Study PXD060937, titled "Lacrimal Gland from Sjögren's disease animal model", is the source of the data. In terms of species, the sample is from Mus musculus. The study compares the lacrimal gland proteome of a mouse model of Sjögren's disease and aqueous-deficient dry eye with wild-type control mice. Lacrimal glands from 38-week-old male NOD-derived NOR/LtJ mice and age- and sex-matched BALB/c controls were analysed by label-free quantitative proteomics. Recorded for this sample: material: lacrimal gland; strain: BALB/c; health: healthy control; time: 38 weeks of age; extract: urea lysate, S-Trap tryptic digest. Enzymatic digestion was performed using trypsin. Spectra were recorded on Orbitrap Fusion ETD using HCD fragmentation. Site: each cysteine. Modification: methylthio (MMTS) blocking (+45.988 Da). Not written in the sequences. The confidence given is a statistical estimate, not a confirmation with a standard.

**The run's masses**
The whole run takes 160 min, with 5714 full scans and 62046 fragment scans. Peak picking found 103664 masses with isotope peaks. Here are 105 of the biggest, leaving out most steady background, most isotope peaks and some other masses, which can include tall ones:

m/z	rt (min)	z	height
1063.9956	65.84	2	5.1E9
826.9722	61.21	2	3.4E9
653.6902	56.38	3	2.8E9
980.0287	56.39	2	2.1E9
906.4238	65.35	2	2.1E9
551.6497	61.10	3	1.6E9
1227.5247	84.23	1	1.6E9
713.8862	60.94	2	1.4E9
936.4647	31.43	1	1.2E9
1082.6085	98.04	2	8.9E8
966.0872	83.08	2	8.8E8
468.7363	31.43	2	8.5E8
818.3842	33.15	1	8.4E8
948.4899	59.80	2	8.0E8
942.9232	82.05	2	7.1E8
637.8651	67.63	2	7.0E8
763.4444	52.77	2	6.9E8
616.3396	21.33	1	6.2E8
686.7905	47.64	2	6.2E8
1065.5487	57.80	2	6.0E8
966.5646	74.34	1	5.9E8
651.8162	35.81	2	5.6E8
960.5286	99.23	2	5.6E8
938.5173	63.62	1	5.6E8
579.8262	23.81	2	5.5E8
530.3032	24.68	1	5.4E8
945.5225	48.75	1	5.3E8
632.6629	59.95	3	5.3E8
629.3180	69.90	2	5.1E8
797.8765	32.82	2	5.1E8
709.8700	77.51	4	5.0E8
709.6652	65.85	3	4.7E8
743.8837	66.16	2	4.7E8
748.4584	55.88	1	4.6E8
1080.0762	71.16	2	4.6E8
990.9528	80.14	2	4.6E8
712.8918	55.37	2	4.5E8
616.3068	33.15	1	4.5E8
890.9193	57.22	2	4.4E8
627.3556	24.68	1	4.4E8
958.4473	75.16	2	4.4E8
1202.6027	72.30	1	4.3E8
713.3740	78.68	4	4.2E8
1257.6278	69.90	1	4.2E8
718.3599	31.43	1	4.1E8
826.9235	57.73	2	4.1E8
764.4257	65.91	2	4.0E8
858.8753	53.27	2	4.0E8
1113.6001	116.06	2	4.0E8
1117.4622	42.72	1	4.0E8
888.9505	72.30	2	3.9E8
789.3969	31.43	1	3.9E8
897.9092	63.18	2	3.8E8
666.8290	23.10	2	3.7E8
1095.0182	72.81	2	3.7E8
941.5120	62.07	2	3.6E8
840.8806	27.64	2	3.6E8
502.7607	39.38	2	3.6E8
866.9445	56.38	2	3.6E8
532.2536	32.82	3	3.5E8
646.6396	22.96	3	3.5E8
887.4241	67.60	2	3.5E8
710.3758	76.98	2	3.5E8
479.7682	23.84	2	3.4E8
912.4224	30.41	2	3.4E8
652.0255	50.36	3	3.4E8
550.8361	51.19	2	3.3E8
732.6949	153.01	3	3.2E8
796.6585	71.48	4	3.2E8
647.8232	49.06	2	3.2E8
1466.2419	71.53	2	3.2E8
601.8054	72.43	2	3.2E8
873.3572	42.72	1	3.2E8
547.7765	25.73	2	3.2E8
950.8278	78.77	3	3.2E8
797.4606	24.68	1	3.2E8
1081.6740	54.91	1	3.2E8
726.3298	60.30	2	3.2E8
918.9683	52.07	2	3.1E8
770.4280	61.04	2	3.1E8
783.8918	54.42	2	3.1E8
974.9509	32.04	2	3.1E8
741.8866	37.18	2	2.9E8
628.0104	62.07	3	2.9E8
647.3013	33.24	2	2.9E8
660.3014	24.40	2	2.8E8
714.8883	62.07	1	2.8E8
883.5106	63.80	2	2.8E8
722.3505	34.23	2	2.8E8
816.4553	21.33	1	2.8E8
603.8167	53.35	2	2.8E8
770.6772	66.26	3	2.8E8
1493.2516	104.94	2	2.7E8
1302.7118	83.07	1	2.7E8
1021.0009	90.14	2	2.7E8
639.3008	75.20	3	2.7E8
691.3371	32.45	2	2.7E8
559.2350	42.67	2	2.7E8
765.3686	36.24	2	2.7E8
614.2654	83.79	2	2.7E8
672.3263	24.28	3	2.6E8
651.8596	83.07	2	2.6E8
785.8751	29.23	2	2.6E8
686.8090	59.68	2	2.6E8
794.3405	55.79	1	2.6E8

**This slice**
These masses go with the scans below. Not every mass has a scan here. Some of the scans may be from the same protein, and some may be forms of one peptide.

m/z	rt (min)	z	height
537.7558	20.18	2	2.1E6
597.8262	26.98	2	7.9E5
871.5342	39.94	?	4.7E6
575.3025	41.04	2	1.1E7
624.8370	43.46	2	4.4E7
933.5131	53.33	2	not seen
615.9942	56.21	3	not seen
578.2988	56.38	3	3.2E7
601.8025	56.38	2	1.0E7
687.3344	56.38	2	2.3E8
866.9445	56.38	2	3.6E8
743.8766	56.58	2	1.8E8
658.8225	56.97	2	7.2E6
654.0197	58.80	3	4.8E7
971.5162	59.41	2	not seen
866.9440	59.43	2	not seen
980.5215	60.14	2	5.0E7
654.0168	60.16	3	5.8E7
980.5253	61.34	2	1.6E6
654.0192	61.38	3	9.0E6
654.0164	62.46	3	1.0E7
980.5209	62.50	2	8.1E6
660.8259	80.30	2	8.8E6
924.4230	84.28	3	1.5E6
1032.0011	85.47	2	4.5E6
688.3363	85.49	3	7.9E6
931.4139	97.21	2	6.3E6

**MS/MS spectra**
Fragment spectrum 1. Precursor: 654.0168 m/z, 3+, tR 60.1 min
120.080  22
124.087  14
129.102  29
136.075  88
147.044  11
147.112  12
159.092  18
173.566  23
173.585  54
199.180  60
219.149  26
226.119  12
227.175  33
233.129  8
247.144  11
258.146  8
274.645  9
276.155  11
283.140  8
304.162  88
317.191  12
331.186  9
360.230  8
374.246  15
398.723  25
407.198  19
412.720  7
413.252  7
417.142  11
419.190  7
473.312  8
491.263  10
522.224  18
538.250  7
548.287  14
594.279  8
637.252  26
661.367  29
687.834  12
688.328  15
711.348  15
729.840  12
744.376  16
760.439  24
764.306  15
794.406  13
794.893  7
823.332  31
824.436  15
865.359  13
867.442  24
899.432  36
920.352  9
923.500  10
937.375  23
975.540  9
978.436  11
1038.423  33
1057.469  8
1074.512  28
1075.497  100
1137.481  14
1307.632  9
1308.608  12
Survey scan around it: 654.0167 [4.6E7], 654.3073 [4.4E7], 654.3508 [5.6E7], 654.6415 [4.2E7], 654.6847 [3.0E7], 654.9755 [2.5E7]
Labelled peaks: y2 304.162 | y3 419.190 | y6 764.306 | y7 865.359 | y8 978.436 | y9 1075.497 | y9^2+ 538.250 | y12^2+ 687.834 | y13^2+ 744.376 | y15^2+ 867.442 | b2 227.175 | b3 374.246 | b4 473.312 | y9-18 1057.469 | a2 199.180 | int. IFV 360.230 | int. LGNK 413.252 | imm F 120.080
Call: LIFVLGNKPLTSEEN[+0.9840]ER (very strong, 99%)
Source protein: Predicted gene 5938 (Gm5938, A2AEN9)

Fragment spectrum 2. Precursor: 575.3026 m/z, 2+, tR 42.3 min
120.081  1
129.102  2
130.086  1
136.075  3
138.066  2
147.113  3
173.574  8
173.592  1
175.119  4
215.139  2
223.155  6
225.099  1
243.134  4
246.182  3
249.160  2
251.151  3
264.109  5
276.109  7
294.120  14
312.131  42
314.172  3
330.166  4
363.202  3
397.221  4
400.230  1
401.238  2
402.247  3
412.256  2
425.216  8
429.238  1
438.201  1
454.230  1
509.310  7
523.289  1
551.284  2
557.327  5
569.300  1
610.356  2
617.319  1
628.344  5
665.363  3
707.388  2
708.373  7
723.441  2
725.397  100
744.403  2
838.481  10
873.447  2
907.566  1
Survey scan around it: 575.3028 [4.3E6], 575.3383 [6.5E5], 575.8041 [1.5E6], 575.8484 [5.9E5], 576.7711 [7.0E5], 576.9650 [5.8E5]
Labelled peaks: y1 175.119 | y3 402.247 | y5 628.344 | y6 725.397 | y6^2+ 363.202 | y7 838.481 | b3 312.131 | b4 425.216 | y6-18 707.388 | y6-17 708.373 | b3-18 294.120 | a4 397.221 | int. HI-28 223.155 | int. SH 225.099 | int. HI 251.151 | int. PPEN 438.201 | int. PENI 454.230 | int. PPENI 551.284
Call: SSHIPPENIR (very strong, 99%)
Source protein: Predicted gene 5938 (Gm5938, A2AEN9)

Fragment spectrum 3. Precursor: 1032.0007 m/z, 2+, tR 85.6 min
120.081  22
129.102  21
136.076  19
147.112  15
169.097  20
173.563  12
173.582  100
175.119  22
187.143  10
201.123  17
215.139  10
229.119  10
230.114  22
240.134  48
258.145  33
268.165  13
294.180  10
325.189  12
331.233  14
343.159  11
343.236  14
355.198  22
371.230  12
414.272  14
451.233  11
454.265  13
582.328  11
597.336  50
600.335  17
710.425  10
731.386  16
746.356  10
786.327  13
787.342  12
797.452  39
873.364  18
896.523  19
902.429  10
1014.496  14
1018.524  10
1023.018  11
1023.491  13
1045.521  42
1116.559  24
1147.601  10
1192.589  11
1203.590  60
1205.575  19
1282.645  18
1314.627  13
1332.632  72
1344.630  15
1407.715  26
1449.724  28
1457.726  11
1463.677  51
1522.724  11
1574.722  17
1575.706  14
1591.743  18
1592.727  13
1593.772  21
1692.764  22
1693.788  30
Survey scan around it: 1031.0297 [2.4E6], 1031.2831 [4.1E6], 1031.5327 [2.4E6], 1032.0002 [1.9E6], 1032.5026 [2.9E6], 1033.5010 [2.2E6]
Labelled peaks: y1 147.112 | y3 331.233 | y5 597.336 | y6 710.425 | y7 797.452 | y8 896.523 | y9 1045.521 | y10 1116.559 | y11 1203.590 | y12 1332.632 | y13 1463.677 | y14 1591.743 | y15 1692.764 | b3 258.145 | b4 371.230 | b6 600.335 | b7 731.386 | y1-18 129.102 | y12-18 1314.627 | y14-17 1574.722 | b2-18 169.097 | b3-18 240.134 | b5-18 454.265 | b6-18 582.328 | a4 343.236 | parent-17^2+ 1023.491 | int. LT-28 187.143 | int. SI 201.123 | int. LT 215.139 | int. TQ 230.114 | int. IHEA 451.233
Call: VSALTQMESACVSIHEALK (very strong, 99%)
Source protein: Transmembrane emp24 domain-containing protein 7 (Tmed7, D3YZZ5)

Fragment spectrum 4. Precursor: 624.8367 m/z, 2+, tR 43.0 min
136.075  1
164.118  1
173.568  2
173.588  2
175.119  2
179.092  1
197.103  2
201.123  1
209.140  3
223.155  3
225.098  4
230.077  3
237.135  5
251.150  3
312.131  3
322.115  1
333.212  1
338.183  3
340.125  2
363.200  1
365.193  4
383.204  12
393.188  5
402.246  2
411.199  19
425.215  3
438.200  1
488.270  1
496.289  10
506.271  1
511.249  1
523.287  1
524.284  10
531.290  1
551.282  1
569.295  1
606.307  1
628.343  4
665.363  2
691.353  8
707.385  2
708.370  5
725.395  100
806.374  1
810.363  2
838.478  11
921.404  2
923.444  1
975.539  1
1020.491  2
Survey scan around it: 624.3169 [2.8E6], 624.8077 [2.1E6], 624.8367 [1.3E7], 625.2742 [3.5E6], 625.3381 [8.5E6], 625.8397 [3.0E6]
Compared with scan 2, this peptide measures about 99.07 Da heavier. The peaks in common include that scan's y1, y3, y5, y6, y6^2+ and y7. Moved by the same mass: scan 2's b3 to 411.199 (b4 here), b4 to 524.284 (b5 here).
Labelled peaks: y1 175.119 | y3 402.246 | y4 531.290 | y5 628.343 | y6 725.395 | y6^2+ 363.200 | y7 838.478 | y8 975.539 | y8^2+ 488.270 | b4 411.199 | b5 524.284 | y6-18 707.385 | y6-17 708.370 | b4-18 393.188 | b5-18 506.271 | a4 383.204 | a5 496.289 | int. SH-28 197.103 | int. HI-28 223.155 | int. SH 225.098 | int. HI 251.150 | int. SSH 312.131 | int. SHI 338.183 | int. SSHI 425.215 | int. PPEN 438.200 | int. PPENI 551.282
Call: VSSHIPPENIR (very strong, 99%)
Source protein: Predicted gene 5938 (Gm5938, A2AEN9)

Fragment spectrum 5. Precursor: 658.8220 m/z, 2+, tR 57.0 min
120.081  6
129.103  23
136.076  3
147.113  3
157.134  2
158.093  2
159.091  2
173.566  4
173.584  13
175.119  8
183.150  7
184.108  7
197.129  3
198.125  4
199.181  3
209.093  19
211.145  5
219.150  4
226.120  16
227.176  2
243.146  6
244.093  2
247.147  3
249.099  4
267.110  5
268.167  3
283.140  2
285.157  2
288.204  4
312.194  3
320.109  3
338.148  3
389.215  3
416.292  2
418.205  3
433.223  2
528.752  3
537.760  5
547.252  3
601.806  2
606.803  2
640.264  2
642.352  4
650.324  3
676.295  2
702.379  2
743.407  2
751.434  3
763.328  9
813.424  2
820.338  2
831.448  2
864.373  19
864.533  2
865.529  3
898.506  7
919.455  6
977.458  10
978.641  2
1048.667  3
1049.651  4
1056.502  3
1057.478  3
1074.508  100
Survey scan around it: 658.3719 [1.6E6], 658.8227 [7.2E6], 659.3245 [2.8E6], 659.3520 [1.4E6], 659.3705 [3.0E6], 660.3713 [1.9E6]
Labelled peaks: y1 175.119 | y3 418.205 | y4 547.252 | y5 676.295 | y6 763.328 | y7 864.373 | y8 977.458 | y9 1074.508 | y9^2+ 537.760 | y10^2+ 601.806 | b2 243.146 | y1-17 158.093 | y9-18 1056.502 | y9-17 1057.478 | y9-18^2+ 528.752 | b2-17 226.120 | parent-17^2+ 650.324 | int. PL-28 183.150 | int. PL 211.145 | int. EN 244.093 | int. PLT 312.194
Call: NKPLTSEENER (very strong, 99%)
Source protein: Predicted gene 5938 (Gm5938, A2AEN9)

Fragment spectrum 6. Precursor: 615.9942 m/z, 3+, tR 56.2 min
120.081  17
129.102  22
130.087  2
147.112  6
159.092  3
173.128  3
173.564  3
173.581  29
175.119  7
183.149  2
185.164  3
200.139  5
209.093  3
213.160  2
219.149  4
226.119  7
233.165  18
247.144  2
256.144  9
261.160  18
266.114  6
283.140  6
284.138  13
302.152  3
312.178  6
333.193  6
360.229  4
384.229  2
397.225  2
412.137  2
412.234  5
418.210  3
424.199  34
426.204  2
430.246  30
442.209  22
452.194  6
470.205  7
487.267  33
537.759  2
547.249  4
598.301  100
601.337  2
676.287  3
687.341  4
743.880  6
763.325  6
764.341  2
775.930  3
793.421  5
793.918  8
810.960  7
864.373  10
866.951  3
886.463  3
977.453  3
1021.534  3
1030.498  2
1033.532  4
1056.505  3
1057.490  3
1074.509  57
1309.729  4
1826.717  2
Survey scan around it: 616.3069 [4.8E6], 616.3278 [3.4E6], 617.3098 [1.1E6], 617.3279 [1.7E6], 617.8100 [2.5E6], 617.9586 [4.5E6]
Relative to scan 5, the neutral mass is about 529.33 Da heavier. Shared peaks include scan 5's y3, y4, y5, y6, y7, y8, y9 and y9^2+.
Labelled peaks: y1 175.119 | y3 418.210 | y4 547.249 | y5 676.287 | y6 763.325 | y7 864.373 | y8 977.453 | y9 1074.509 | y9^2+ 537.759 | y12^2+ 687.341 | y13^2+ 743.880 | y14^2+ 793.421 | y15^2+ 866.951 | b2 261.160 | b3 360.229 | y9-18 1056.505 | y9-17 1057.490 | a2 233.165 | int. VLGN 384.229 | imm F 120.081 | y14^2+ M+1 793.918
Call: IFVLGNKPLTSEENER (very strong, 99%)
Source protein: Predicted gene 5938 (Gm5938, A2AEN9)

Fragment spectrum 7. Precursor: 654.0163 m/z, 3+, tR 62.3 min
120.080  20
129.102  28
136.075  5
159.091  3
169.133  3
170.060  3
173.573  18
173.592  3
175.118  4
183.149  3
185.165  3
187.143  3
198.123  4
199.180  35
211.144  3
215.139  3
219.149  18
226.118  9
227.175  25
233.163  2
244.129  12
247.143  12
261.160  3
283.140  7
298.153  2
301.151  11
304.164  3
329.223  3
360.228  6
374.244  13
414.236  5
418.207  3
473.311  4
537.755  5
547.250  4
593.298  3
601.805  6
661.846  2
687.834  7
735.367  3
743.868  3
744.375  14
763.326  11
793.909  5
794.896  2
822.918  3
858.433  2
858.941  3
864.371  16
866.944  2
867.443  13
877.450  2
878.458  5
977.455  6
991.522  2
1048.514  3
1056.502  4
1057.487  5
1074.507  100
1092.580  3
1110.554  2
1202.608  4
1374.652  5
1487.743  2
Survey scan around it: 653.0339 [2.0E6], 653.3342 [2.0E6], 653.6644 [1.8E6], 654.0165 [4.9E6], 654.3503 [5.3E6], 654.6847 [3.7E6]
The same precursor as scan 1, but 2 min later. A modification may sit on another residue here, which would move the fragments between the two sites. The peaks in common include that scan's b2, b3, b4, y2, y12^2+, y13^2+ and y15^2+.
Labelled peaks: y1 175.118 | y2 304.164 | y3 418.207 | y4 547.250 | y6 763.326 | y7 864.371 | y8 977.455 | y9 1074.507 | y9^2+ 537.755 | y10 1202.608 | y10^2+ 601.805 | y12 1374.652 | y12^2+ 687.834 | y13 1487.743 | y13^2+ 744.375 | y14^2+ 793.909 | y15^2+ 867.443 | b2 227.175 | b3 374.244 | b4 473.311 | y9-18 1056.502 | y9-17 1057.487 | y10-17^2+ 593.298 | y13-18^2+ 735.367 | y15-18^2+ 858.433 | y15-17^2+ 858.941 | a2 199.180 | int. PL-28 183.149 | int. LT-28 187.143 | int. PL 211.144 | int. LT 215.139 | int. FV-28 219.149 | int. IF-28 233.163 | int. N[+0.9840]K 244.129 | int. FV 247.143 | int. IF 261.160 | int. GN[+0.9840]K 301.151 | int. IFV 360.228 | int. LGN[+0.9840]K 414.236 | imm F 120.080
Call: LIFVLGN[+0.9840]KPLTSEENER (strong, 95%)
Source protein: Predicted gene 5938 (Gm5938, A2AEN9)

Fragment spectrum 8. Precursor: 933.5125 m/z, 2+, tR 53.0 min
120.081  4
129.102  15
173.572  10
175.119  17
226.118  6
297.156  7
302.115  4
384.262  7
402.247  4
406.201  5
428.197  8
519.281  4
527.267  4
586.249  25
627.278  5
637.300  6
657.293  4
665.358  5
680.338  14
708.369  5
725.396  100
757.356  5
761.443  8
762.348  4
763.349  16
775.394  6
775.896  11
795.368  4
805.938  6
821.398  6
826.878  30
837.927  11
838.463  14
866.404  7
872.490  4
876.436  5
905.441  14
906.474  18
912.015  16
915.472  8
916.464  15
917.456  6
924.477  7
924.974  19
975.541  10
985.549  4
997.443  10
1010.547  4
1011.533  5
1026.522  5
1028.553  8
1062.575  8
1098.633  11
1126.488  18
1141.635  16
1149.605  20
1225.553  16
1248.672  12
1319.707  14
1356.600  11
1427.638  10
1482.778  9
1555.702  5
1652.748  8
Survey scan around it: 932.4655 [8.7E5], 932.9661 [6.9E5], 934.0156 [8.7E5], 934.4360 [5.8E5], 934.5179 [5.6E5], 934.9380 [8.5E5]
Against scan 4, the neutral mass is about 617.35 Da heavier. The peaks in common include that scan's y1, y3, y6 and y8. Moved by the same mass: that scan's b4 to 1028.553 (b9 here), b5 to 1141.635 (b10 here).
Labelled peaks: y1 175.119 | y3 402.247 | y6 725.396 | y8 975.541 | y9 1062.575 | y10 1149.605 | y11 1248.672 | y12 1319.707 | y13 1482.778 | y14^2+ 805.938 | b3 384.262 | b9 1028.553 | b10 1141.635 | y6-17 708.369 | b9-18 1010.547 | b9-17 1011.533 | a1 129.102
Call: [+43.0058]-LVKYAVSSHIPPENIR (strong, 85%)
Source protein: Predicted gene 5938 (Gm5938, A2AEN9)

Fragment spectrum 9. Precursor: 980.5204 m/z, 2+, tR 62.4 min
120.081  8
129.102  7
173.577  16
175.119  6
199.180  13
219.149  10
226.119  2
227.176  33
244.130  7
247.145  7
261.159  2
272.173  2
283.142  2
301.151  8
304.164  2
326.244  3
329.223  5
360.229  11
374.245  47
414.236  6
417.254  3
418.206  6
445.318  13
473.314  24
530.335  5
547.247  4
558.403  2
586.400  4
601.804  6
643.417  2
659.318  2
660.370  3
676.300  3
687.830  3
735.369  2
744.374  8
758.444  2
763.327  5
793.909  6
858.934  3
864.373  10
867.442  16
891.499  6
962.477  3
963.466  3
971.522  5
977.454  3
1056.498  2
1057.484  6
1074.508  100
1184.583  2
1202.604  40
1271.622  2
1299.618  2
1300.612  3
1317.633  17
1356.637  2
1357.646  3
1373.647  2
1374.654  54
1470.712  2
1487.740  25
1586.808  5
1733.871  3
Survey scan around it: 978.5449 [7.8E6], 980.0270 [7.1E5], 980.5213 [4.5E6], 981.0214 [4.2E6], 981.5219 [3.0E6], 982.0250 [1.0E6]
Same neutral mass as scan 7, in a different charge state and at about the same time. Shared peaks include scan 7's y10, y10^2+, y12, y12^2+, y13, y13^2+, y14^2+ and y15^2+.
Labelled peaks: y1 175.119 | y2 304.164 | y3 418.206 | y4 547.247 | y5 676.300 | y6 763.327 | y7 864.373 | y8 977.454 | y9 1074.508 | y10 1202.604 | y10^2+ 601.804 | y11 1317.633 | y11^2+ 659.318 | y12 1374.654 | y12^2+ 687.830 | y13 1487.740 | y13^2+ 744.374 | y14 1586.808 | y14^2+ 793.909 | y15 1733.871 | y15^2+ 867.442 | b2 227.176 | b3 374.245 | b4 473.314 | b5 586.400 | b6 643.417 | b7 758.444 | y9-18 1056.498 | y9-17 1057.484 | y10-18 1184.583 | y11-18 1299.618 | y11-17 1300.612 | y12-18 1356.637 | y13-17 1470.712 | y13-18^2+ 735.369 | y15-17^2+ 858.934 | a2 199.180 | a4 445.318 | a5 558.403 | parent-18^2+ 971.522 | int. FV-28 219.149 | int. N[+0.9840]K 244.130 | int. FV 247.145 | int. IF 261.159 | int. GN[+0.9840]K 301.151 | int. IFV 360.229 | int. LGN[+0.9840]K 414.236 | int. FVLG 417.254 | imm F 120.081 | y12-18 M+1 1357.646
Call: LIFVLGN[+0.9840]KPLTSEENER (very strong, 99%)
Source protein: Predicted gene 5938 (Gm5938, A2AEN9)

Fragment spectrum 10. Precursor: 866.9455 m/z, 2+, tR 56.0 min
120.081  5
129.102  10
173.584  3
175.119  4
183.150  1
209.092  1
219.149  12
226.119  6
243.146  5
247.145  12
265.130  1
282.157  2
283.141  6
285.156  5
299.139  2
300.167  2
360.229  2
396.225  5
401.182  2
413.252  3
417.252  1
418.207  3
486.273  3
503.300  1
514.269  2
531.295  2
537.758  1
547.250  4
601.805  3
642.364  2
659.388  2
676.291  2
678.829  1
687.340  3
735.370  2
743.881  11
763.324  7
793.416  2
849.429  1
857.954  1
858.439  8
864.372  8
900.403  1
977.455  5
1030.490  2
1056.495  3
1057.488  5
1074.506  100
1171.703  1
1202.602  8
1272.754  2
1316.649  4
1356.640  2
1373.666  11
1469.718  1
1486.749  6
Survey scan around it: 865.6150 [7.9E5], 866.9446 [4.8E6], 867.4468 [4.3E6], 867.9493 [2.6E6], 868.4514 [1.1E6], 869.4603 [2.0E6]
Compared with scan 6, the neutral mass is about 113.08 Da lighter. Shared peaks include that scan's y6, y7, y8, y9, y9^2+, y12^2+, y13^2+ and y14^2+. Shifted by that mass: that scan's b3 to 247.145 (b2 here).
Labelled peaks: y1 175.119 | y3 418.207 | y4 547.250 | y5 676.291 | y6 763.324 | y7 864.372 | y8 977.455 | y9 1074.506 | y9^2+ 537.758 | y10 1202.602 | y10^2+ 601.805 | y11 1316.649 | y12 1373.666 | y12^2+ 687.340 | y13 1486.749 | y13^2+ 743.881 | y14^2+ 793.416 | b2 247.145 | b3 360.229 | b4 417.252 | b5 531.295 | b6 659.388 | y3-17 401.182 | y9-18 1056.495 | y9-17 1057.488 | y12-17 1356.640 | y12-17^2+ 678.829 | y13-17 1469.718 | y13-17^2+ 735.370 | b5-17 514.269 | b6-17 642.364 | a2 219.149 | a5 503.300 | parent-18^2+ 857.954 | parent-17^2+ 858.439 | int. NK 243.146 | int. LGN 285.156 | int. GNK 300.167 | int. LGNK 413.252 | imm F 120.081
Call: FVLGNKPLTSEENER (very strong, 99%)
Source protein: Predicted gene 5938 (Gm5938, A2AEN9)

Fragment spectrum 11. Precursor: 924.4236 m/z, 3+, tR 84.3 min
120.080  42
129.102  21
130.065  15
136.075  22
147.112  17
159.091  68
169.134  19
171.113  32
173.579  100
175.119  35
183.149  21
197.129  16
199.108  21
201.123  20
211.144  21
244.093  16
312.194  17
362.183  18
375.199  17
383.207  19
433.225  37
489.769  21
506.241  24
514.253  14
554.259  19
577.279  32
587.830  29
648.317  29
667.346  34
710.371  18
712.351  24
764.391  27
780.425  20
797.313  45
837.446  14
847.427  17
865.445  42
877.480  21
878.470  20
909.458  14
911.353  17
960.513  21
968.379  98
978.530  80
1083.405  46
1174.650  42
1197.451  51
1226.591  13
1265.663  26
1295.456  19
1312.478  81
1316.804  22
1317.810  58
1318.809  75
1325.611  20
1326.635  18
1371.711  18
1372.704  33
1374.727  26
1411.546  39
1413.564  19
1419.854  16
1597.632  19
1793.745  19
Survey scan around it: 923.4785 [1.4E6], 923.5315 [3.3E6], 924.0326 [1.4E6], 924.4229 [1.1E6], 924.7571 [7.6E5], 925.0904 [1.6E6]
Labelled peaks: y1 175.119 | y3 375.199 | y4 506.241 | y5 577.279 | y6 648.317 | y7 797.313 | y8 911.353 | y9 968.379 | y10 1083.405 | y11 1197.451 | y12 1312.478 | y13 1411.546 | y14 1597.632 | y16 1793.745 | b2 199.108 | b3 312.194 | b5 514.253 | b8 865.445 | b8^2+ 433.225 | b9 978.530 | b9^2+ 489.769 | b11 1174.650 | b11^2+ 587.830 | y12-17 1295.456 | b7-18 710.371 | b8-18 847.427 | b9-18 960.513 | a2 171.113 | a8 837.446 | int. PV-28 169.134 | int. PL-28 183.149 | int. PV 197.129 | int. LS 201.123 | int. PL 211.144 | int. PVW 383.207 | imm W 159.091
Call: TPLSDTLHLPVWVDNDGNCAAMAER (very strong, 99%)
Source protein: Bifunctional UDP-N-acetylglucosamine 2-epimerase/N-acetylmannosamine kinase (Gne, Q91WG8)

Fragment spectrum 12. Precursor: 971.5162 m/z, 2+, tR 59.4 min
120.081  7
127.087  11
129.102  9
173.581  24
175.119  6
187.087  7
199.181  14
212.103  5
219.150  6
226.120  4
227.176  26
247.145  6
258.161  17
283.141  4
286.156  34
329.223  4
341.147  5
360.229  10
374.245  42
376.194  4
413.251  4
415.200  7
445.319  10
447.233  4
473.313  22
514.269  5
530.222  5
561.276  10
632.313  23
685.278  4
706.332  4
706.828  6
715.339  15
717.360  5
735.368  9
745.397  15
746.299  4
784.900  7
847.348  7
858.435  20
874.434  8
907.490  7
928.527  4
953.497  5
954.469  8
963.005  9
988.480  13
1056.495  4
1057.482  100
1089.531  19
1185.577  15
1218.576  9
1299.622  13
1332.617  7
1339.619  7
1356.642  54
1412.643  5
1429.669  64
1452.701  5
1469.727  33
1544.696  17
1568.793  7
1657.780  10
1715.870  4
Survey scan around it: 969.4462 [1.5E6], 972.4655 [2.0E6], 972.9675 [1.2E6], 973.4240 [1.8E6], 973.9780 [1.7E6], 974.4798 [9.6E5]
Against scan 9, the neutral mass is about 18.01 Da lighter. Recurring here: scan 9's b2, b3, b4 and y1. Moved by the same mass, divided by the ion's charge: that scan's y11 to 1299.622, y12 to 1356.642, y13 to 1469.727, y13^2+ to 735.368, y14 to 1568.793.
Labelled peaks: y1 175.119 | y4 530.222 | y6 746.299 | y7 847.348 | y9 1057.482 | y10 1185.577 | y11 1299.622 | y12 1356.642 | y13 1469.727 | y13^2+ 735.368 | y14 1568.793 | y14^2+ 784.900 | y15 1715.870 | y15^2+ 858.435 | b2 227.176 | b3 374.245 | b4 473.313 | y12-17 1339.619 | y13-17 1452.701 | a2 199.181 | a4 445.319 | parent-17^2+ 963.005 | int. FV-28 219.150 | int. FV 247.145 | int. IFV 360.229 | int. LGNK 413.251 | imm F 120.081
Call: LIFVLGNKPLTSEEN[-17.0265]ER (moderate, 70%)
Source protein: Predicted gene 5938 (Gm5938, A2AEN9), if the peptide is right

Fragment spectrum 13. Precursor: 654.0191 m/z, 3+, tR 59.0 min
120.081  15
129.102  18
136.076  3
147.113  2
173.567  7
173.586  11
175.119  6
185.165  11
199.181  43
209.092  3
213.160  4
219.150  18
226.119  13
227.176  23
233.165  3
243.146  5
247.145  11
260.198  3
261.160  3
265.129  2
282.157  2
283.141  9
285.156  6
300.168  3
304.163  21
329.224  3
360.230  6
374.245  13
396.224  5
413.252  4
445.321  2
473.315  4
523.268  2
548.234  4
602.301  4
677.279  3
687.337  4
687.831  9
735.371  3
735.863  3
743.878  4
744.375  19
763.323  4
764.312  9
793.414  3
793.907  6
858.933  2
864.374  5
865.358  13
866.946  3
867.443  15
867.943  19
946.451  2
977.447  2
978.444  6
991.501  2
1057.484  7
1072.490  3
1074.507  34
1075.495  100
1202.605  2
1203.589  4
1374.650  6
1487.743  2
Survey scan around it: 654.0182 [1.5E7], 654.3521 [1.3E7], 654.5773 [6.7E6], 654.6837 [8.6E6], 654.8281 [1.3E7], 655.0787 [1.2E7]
The same precursor as scan 1. Shared peaks include that scan's y2, y6, y7, y8, y9, y12^2+, y13^2+ and y15^2+.
Labelled peaks: y1 175.119 | y2 304.163 | y4 548.234 | y5 677.279 | y6 764.312 | y7 865.358 | y8 978.444 | y9 1075.495 | y10 1203.589 | y10^2+ 602.301 | y12 1374.650 | y12^2+ 687.831 | y13 1487.743 | y13^2+ 744.375 | y14^2+ 793.907 | y15^2+ 867.443 | b2 227.176 | b3 374.245 | b4 473.315 | y9-18 1057.484 | y13-18^2+ 735.371 | y13-17^2+ 735.863 | y15-17^2+ 858.933 | a2 199.181 | a4 445.321 | int. VL-28 185.165 | int. VL 213.160 | int. FV-28 219.150 | int. IF-28 233.165 | int. NK 243.146 | int. FV 247.145 | int. IF 261.160 | int. LGN 285.156 | int. GNK 300.168 | int. IFV 360.230 | int. LGNK 413.252 | imm F 120.081 | y15^2+ M+1 867.943
Call: LIFVLGNKPLTSEEN[+0.9840]ER (very strong, 99%)
Source protein: Predicted gene 5938 (Gm5938, A2AEN9)

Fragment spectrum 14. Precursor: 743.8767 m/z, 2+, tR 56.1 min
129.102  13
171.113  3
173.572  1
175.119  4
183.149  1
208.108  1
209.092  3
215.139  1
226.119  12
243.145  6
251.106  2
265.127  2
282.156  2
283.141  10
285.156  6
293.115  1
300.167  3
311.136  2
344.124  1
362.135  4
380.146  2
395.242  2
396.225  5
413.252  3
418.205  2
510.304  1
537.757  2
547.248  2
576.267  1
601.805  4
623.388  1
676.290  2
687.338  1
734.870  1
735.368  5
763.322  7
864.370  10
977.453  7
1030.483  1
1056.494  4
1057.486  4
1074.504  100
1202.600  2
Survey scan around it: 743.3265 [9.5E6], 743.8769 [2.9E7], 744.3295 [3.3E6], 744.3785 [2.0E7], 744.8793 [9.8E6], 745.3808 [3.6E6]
Relative to scan 5, the neutral mass is about 170.11 Da heavier. The peaks in common include scan 5's y4, y5, y6, y7, y8, y9, y9^2+ and y10^2+. Moved by the same mass: scan 5's b2 to 413.252 (b4 here).
Labelled peaks: y1 175.119 | y3 418.205 | y4 547.248 | y5 676.290 | y6 763.322 | y7 864.370 | y8 977.453 | y9 1074.504 | y9^2+ 537.757 | y10 1202.600 | y10^2+ 601.805 | y12^2+ 687.338 | b2 171.113 | b3 285.156 | b4 413.252 | b5 510.304 | b6 623.388 | y9-18 1056.494 | y9-17 1057.486 | b4-18 395.242 | b4-17 396.225 | parent-18^2+ 734.870 | parent-17^2+ 735.368 | int. LT 215.139 | int. NK 243.145 | int. GNK 300.167
Call: LGNKPLTSEENER (very strong, 99%)
Source protein: Predicted gene 5938 (Gm5938, A2AEN9)

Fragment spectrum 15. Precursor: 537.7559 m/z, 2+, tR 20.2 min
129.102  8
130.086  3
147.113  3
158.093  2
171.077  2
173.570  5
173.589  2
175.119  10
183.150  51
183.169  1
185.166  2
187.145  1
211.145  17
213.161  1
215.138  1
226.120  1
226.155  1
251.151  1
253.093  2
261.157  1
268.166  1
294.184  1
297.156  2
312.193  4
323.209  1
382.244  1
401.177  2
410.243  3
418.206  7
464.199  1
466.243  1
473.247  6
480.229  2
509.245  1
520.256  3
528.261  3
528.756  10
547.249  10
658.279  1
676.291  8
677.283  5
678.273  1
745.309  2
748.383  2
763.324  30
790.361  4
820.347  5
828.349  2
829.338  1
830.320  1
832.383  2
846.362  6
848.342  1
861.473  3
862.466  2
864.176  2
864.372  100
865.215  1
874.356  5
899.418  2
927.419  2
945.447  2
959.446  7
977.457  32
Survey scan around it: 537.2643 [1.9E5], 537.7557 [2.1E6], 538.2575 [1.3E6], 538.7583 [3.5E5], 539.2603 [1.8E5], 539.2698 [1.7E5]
Against scan 5, the neutral mass is about 242.13 Da lighter. Shared peaks include scan 5's y1, y3, y4, y5, y6, y7 and y8.
Labelled peaks: y1 175.119 | y3 418.206 | y4 547.249 | y5 676.291 | y6 763.324 | y7 864.372 | y8 977.457 | b2 211.145 | b3 312.193 | y1-17 158.093 | y3-17 401.177 | y5-18 658.279 | y6-18 745.309 | y7-18 846.362 | y8-18 959.446 | y8-18^2+ 480.229 | b3-18 294.184 | a2 183.150 | parent-18^2+ 528.756 | int. LT-28 187.145 | int. LT 215.138
Call: PLTSEENER (very strong, 99%)
Source protein: Predicted gene 5938 (Gm5938, A2AEN9)

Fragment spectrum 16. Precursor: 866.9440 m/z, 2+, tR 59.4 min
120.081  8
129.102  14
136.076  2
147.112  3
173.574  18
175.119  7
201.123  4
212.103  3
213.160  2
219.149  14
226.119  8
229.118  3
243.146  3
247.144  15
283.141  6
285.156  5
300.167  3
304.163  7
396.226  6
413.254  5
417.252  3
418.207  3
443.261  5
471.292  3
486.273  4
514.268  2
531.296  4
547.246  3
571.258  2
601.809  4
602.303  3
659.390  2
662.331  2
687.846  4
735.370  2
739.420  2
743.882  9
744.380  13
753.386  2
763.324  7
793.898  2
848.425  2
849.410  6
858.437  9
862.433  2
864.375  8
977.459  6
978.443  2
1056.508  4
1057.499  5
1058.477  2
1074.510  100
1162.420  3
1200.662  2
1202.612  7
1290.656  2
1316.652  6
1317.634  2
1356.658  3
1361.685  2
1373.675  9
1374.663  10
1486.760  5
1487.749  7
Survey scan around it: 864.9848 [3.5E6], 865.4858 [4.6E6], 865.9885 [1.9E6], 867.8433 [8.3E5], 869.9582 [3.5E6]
The same precursor as scan 10, but 3 min later. Shared peaks include that scan's y8, y9, y10, y10^2+, y11, y12, y13 and y13^2+.
Labelled peaks: y1 175.119 | y2 304.163 | y3 418.207 | y4 547.246 | y6 763.324 | y7 864.375 | y8 977.459 | y9 1074.510 | y10 1202.612 | y10^2+ 601.809 | y11 1316.652 | y12 1373.675 | y13 1486.760 | y13^2+ 743.882 | b2 247.144 | b4 417.252 | b5 531.296 | b6 659.390 | y9-18 1056.508 | y12-17 1356.658 | y13-17^2+ 735.370 | b5-17 514.268 | b7-17 739.420 | a2 219.149 | parent-17^2+ 858.437 | int. VL 213.160 | int. NK 243.146 | int. LGN 285.156 | int. GNK 300.167 | int. LGNK 413.254 | imm F 120.081 | y13^2+ M+1 744.380
Call: FVLGNKPLTSEENER (very strong, 99%)
Source protein: Predicted gene 5938 (Gm5938, A2AEN9)

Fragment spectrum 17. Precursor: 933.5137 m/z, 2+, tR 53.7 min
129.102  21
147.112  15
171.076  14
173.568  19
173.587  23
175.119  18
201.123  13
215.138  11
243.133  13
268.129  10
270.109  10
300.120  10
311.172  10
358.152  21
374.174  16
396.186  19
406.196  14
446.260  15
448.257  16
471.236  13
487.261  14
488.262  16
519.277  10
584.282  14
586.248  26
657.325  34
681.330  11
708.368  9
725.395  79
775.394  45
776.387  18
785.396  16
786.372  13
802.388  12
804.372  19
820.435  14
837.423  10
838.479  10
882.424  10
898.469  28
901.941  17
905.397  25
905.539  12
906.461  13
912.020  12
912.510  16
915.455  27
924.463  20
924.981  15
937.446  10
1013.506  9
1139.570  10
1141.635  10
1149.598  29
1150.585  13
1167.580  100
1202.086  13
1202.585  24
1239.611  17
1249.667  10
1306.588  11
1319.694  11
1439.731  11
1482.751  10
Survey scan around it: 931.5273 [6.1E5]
Labelled peaks: y1 175.119 | y6 725.395 | y7 838.479 | y10 1149.598 | y12 1319.694 | y13 1482.751 | b10 1141.635 | y6-17 708.368 | a1 129.102
Call: [+43.0058]-LVKYAVSSHIPPENIR (very weak, 30%)
Source protein: Predicted gene 5938 (Gm5938, A2AEN9), if the peptide is right

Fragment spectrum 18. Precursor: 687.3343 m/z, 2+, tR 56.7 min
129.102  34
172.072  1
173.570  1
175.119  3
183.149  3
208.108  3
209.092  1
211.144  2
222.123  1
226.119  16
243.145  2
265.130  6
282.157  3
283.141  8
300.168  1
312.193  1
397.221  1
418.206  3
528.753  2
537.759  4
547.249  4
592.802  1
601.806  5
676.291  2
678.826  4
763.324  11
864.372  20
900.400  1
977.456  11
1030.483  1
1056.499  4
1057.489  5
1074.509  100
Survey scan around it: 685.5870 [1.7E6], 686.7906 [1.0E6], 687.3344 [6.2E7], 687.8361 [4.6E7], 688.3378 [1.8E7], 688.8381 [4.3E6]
Relative to scan 5, this peptide measures about 57.02 Da heavier. Shared peaks include that scan's y4, y5, y6, y7, y8, y9, y9^2+ and y10^2+. Shifted by that mass: scan 5's b2 to 300.168 (b3 here).
Labelled peaks: y1 175.119 | y3 418.206 | y4 547.249 | y5 676.291 | y6 763.324 | y7 864.372 | y8 977.456 | y9 1074.509 | y9^2+ 537.759 | y10^2+ 601.806 | b2 172.072 | b3 300.168 | b4 397.221 | y9-18 1056.499 | y9-17 1057.489 | y9-18^2+ 528.753 | y10-18^2+ 592.802 | b3-18 282.157 | b3-17 283.141 | parent-17^2+ 678.826 | int. PL-28 183.149 | int. PL 211.144 | int. NK 243.145 | int. PLT 312.193
Call: GNKPLTSEENER (very strong, 99%)
Source protein: Predicted gene 5938 (Gm5938, A2AEN9)

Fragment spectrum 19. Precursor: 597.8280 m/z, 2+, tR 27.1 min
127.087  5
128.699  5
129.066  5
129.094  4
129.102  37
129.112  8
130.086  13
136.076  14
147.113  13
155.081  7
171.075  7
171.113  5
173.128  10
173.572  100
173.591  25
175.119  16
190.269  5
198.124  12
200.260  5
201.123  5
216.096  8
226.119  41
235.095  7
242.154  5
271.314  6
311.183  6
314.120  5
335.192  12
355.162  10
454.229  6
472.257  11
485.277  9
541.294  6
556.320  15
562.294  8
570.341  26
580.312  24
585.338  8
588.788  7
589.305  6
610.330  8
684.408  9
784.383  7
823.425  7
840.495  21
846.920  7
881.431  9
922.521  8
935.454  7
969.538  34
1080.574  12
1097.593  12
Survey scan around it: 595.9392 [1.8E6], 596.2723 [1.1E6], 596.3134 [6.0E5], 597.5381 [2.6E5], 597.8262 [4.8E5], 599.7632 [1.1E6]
Labelled peaks: y1 147.113 | y3 335.192 | y4 472.257 | y5 585.338 | y6 684.408 | y8 840.495 | y9 969.538 | y9^2+ 485.277 | y10 1097.593 | b2 226.119 | b3 355.162 | b6 610.330 | y1-18 129.102 | y1-17 130.086 | y10-17 1080.574 | a2 198.124
Call: PQEGVVLHSTK (very strong, 99%)
Source protein: Bifunctional UDP-N-acetylglucosamine 2-epimerase/N-acetylmannosamine kinase (Gne, Q91WG8)

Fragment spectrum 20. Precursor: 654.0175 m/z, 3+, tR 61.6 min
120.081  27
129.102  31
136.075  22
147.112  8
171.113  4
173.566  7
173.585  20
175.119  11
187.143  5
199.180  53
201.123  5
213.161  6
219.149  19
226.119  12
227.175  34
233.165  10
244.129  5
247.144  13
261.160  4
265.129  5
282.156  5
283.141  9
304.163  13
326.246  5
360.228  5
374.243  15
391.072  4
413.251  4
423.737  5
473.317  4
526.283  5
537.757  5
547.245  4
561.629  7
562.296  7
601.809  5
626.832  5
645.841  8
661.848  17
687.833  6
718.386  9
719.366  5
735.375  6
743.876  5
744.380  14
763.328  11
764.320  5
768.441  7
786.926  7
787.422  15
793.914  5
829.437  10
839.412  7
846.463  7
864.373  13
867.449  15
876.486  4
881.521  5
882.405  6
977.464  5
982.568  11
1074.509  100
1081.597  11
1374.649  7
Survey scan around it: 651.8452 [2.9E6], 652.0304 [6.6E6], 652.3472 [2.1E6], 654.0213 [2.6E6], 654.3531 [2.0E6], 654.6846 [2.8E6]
Same precursor as scan 1. A modification may sit on another residue here, which would move the fragments between the two sites. Shared peaks include that scan's b2, b3, b4, y2, y12^2+, y13^2+ and y15^2+.
Labelled peaks: y1 175.119 | y2 304.163 | y4 547.245 | y6 763.328 | y7 864.373 | y8 977.464 | y9 1074.509 | y9^2+ 537.757 | y10^2+ 601.809 | y12 1374.649 | y12^2+ 687.833 | y13^2+ 744.380 | y14^2+ 793.914 | y15^2+ 867.449 | b2 227.175 | b3 374.243 | b4 473.317 | y13-18^2+ 735.375 | a2 199.180 | int. LG 171.113 | int. VL 213.161 | int. FV-28 219.149 | int. IF-28 233.165 | int. N[+0.9840]K 244.129 | int. FV 247.144 | int. IF 261.160 | int. IFV 360.228 | imm F 120.081
Call: LIFVLGN[+0.9840]KPLTSEENER (strong, 95%)
Source protein: Predicted gene 5938 (Gm5938, A2AEN9)

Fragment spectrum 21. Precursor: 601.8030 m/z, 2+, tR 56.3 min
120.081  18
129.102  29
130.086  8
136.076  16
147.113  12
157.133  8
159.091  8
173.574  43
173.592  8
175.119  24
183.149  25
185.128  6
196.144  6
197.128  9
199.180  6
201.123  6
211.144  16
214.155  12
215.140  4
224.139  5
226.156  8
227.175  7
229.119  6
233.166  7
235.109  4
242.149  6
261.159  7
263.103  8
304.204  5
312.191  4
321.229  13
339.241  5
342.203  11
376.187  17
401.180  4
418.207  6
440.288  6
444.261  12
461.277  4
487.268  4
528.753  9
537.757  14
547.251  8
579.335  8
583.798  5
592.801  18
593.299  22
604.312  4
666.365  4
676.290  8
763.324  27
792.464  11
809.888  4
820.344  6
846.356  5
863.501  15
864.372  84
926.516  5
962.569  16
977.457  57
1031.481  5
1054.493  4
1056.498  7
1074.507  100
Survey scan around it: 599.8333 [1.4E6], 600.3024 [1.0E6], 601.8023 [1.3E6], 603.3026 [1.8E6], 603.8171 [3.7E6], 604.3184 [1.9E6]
Compared with scan 5, this peptide measures about 114.04 Da lighter. Shared peaks include that scan's y3, y4, y5, y6, y7, y8, y9 and y9^2+.
Labelled peaks: y1 175.119 | y3 418.207 | y4 547.251 | y5 676.290 | y6 763.324 | y7 864.372 | y8 977.457 | y9 1074.507 | y9^2+ 537.757 | b2 226.156 | b3 339.241 | b4 440.288 | y3-17 401.180 | y7-18 846.356 | y9-18 1056.498 | y9-18^2+ 528.753 | b3-18 321.229 | parent-18^2+ 592.801 | parent-17^2+ 593.299 | int. PL-28 183.149 | int. LT-18 197.128 | int. PL 211.144 | int. LT 215.140 | int. PLT 312.191
Call: KPLTSEENER (very strong, 99%)
Source protein: Predicted gene 5938 (Gm5938, A2AEN9)

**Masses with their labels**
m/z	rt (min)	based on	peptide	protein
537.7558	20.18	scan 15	PLTSEENER	Predicted gene 5938 (A2AEN9)
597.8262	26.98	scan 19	PQEGVVLHSTK	Gne
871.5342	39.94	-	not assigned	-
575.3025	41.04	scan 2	SSHIPPENIR	Predicted gene 5938 (A2AEN9)
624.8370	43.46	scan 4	VSSHIPPENIR	Predicted gene 5938 (A2AEN9)
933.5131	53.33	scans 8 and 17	[+43.0058]-LVKYAVSSHIPPENIR	Predicted gene 5938 (A2AEN9)
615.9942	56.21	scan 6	IFVLGNKPLTSEENER	Predicted gene 5938 (A2AEN9)
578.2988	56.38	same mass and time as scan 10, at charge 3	FVLGNKPLTSEENER	Predicted gene 5938 (A2AEN9)
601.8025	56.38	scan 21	KPLTSEENER	Predicted gene 5938 (A2AEN9)
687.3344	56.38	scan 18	GNKPLTSEENER	Predicted gene 5938 (A2AEN9)
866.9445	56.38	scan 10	FVLGNKPLTSEENER	Predicted gene 5938 (A2AEN9)
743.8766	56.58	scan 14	LGNKPLTSEENER	Predicted gene 5938 (A2AEN9)
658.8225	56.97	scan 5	NKPLTSEENER	Predicted gene 5938 (A2AEN9)
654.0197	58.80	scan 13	LIFVLGNKPLTSEEN[+0.9840]ER	Predicted gene 5938 (A2AEN9)
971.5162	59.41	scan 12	LIFVLGNKPLTSEEN[-17.0265]ER (uncertain)	Predicted gene 5938 (A2AEN9), if the peptide is right
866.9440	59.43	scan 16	FVLGNKPLTSEENER	Predicted gene 5938 (A2AEN9)
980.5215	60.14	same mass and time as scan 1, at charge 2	LIFVLGNKPLTSEEN[+0.9840]ER	Predicted gene 5938 (A2AEN9)
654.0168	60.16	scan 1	LIFVLGNKPLTSEEN[+0.9840]ER	Predicted gene 5938 (A2AEN9)
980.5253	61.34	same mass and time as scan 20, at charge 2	LIFVLGN[+0.9840]KPLTSEENER	Predicted gene 5938 (A2AEN9)
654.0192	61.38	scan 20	LIFVLGN[+0.9840]KPLTSEENER	Predicted gene 5938 (A2AEN9)
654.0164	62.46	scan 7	LIFVLGN[+0.9840]KPLTSEENER	Predicted gene 5938 (A2AEN9)
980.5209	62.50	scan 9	LIFVLGN[+0.9840]KPLTSEENER	Predicted gene 5938 (A2AEN9)
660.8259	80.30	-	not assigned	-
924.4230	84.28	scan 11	TPLSDTLHLPVWVDNDGNCAAMAER	Gne
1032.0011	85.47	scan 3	VSALTQMESACVSIHEALK	Tmed7
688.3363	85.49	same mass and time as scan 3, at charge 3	VSALTQMESACVSIHEALK	Tmed7
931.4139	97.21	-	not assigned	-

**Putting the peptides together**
- Scans 1, 2, 4, 5, 6, 7, 8, 9, 10, 13, 14, 15, 16, 18, 20 and 21: 11 peptides of Predicted gene 5938 (Gm5938, A2AEN9). These scans cover residues 121-153 of its 163 residues. Scans 12 and 17 may belong here too.
- Scans 11 and 19: 2 peptides of Bifunctional UDP-N-acetylglucosamine 2-epimerase/N-acetylmannosamine kinase (Gne, Q91WG8). These scans cover residues 480-490 and 502-526 of its 722 residues.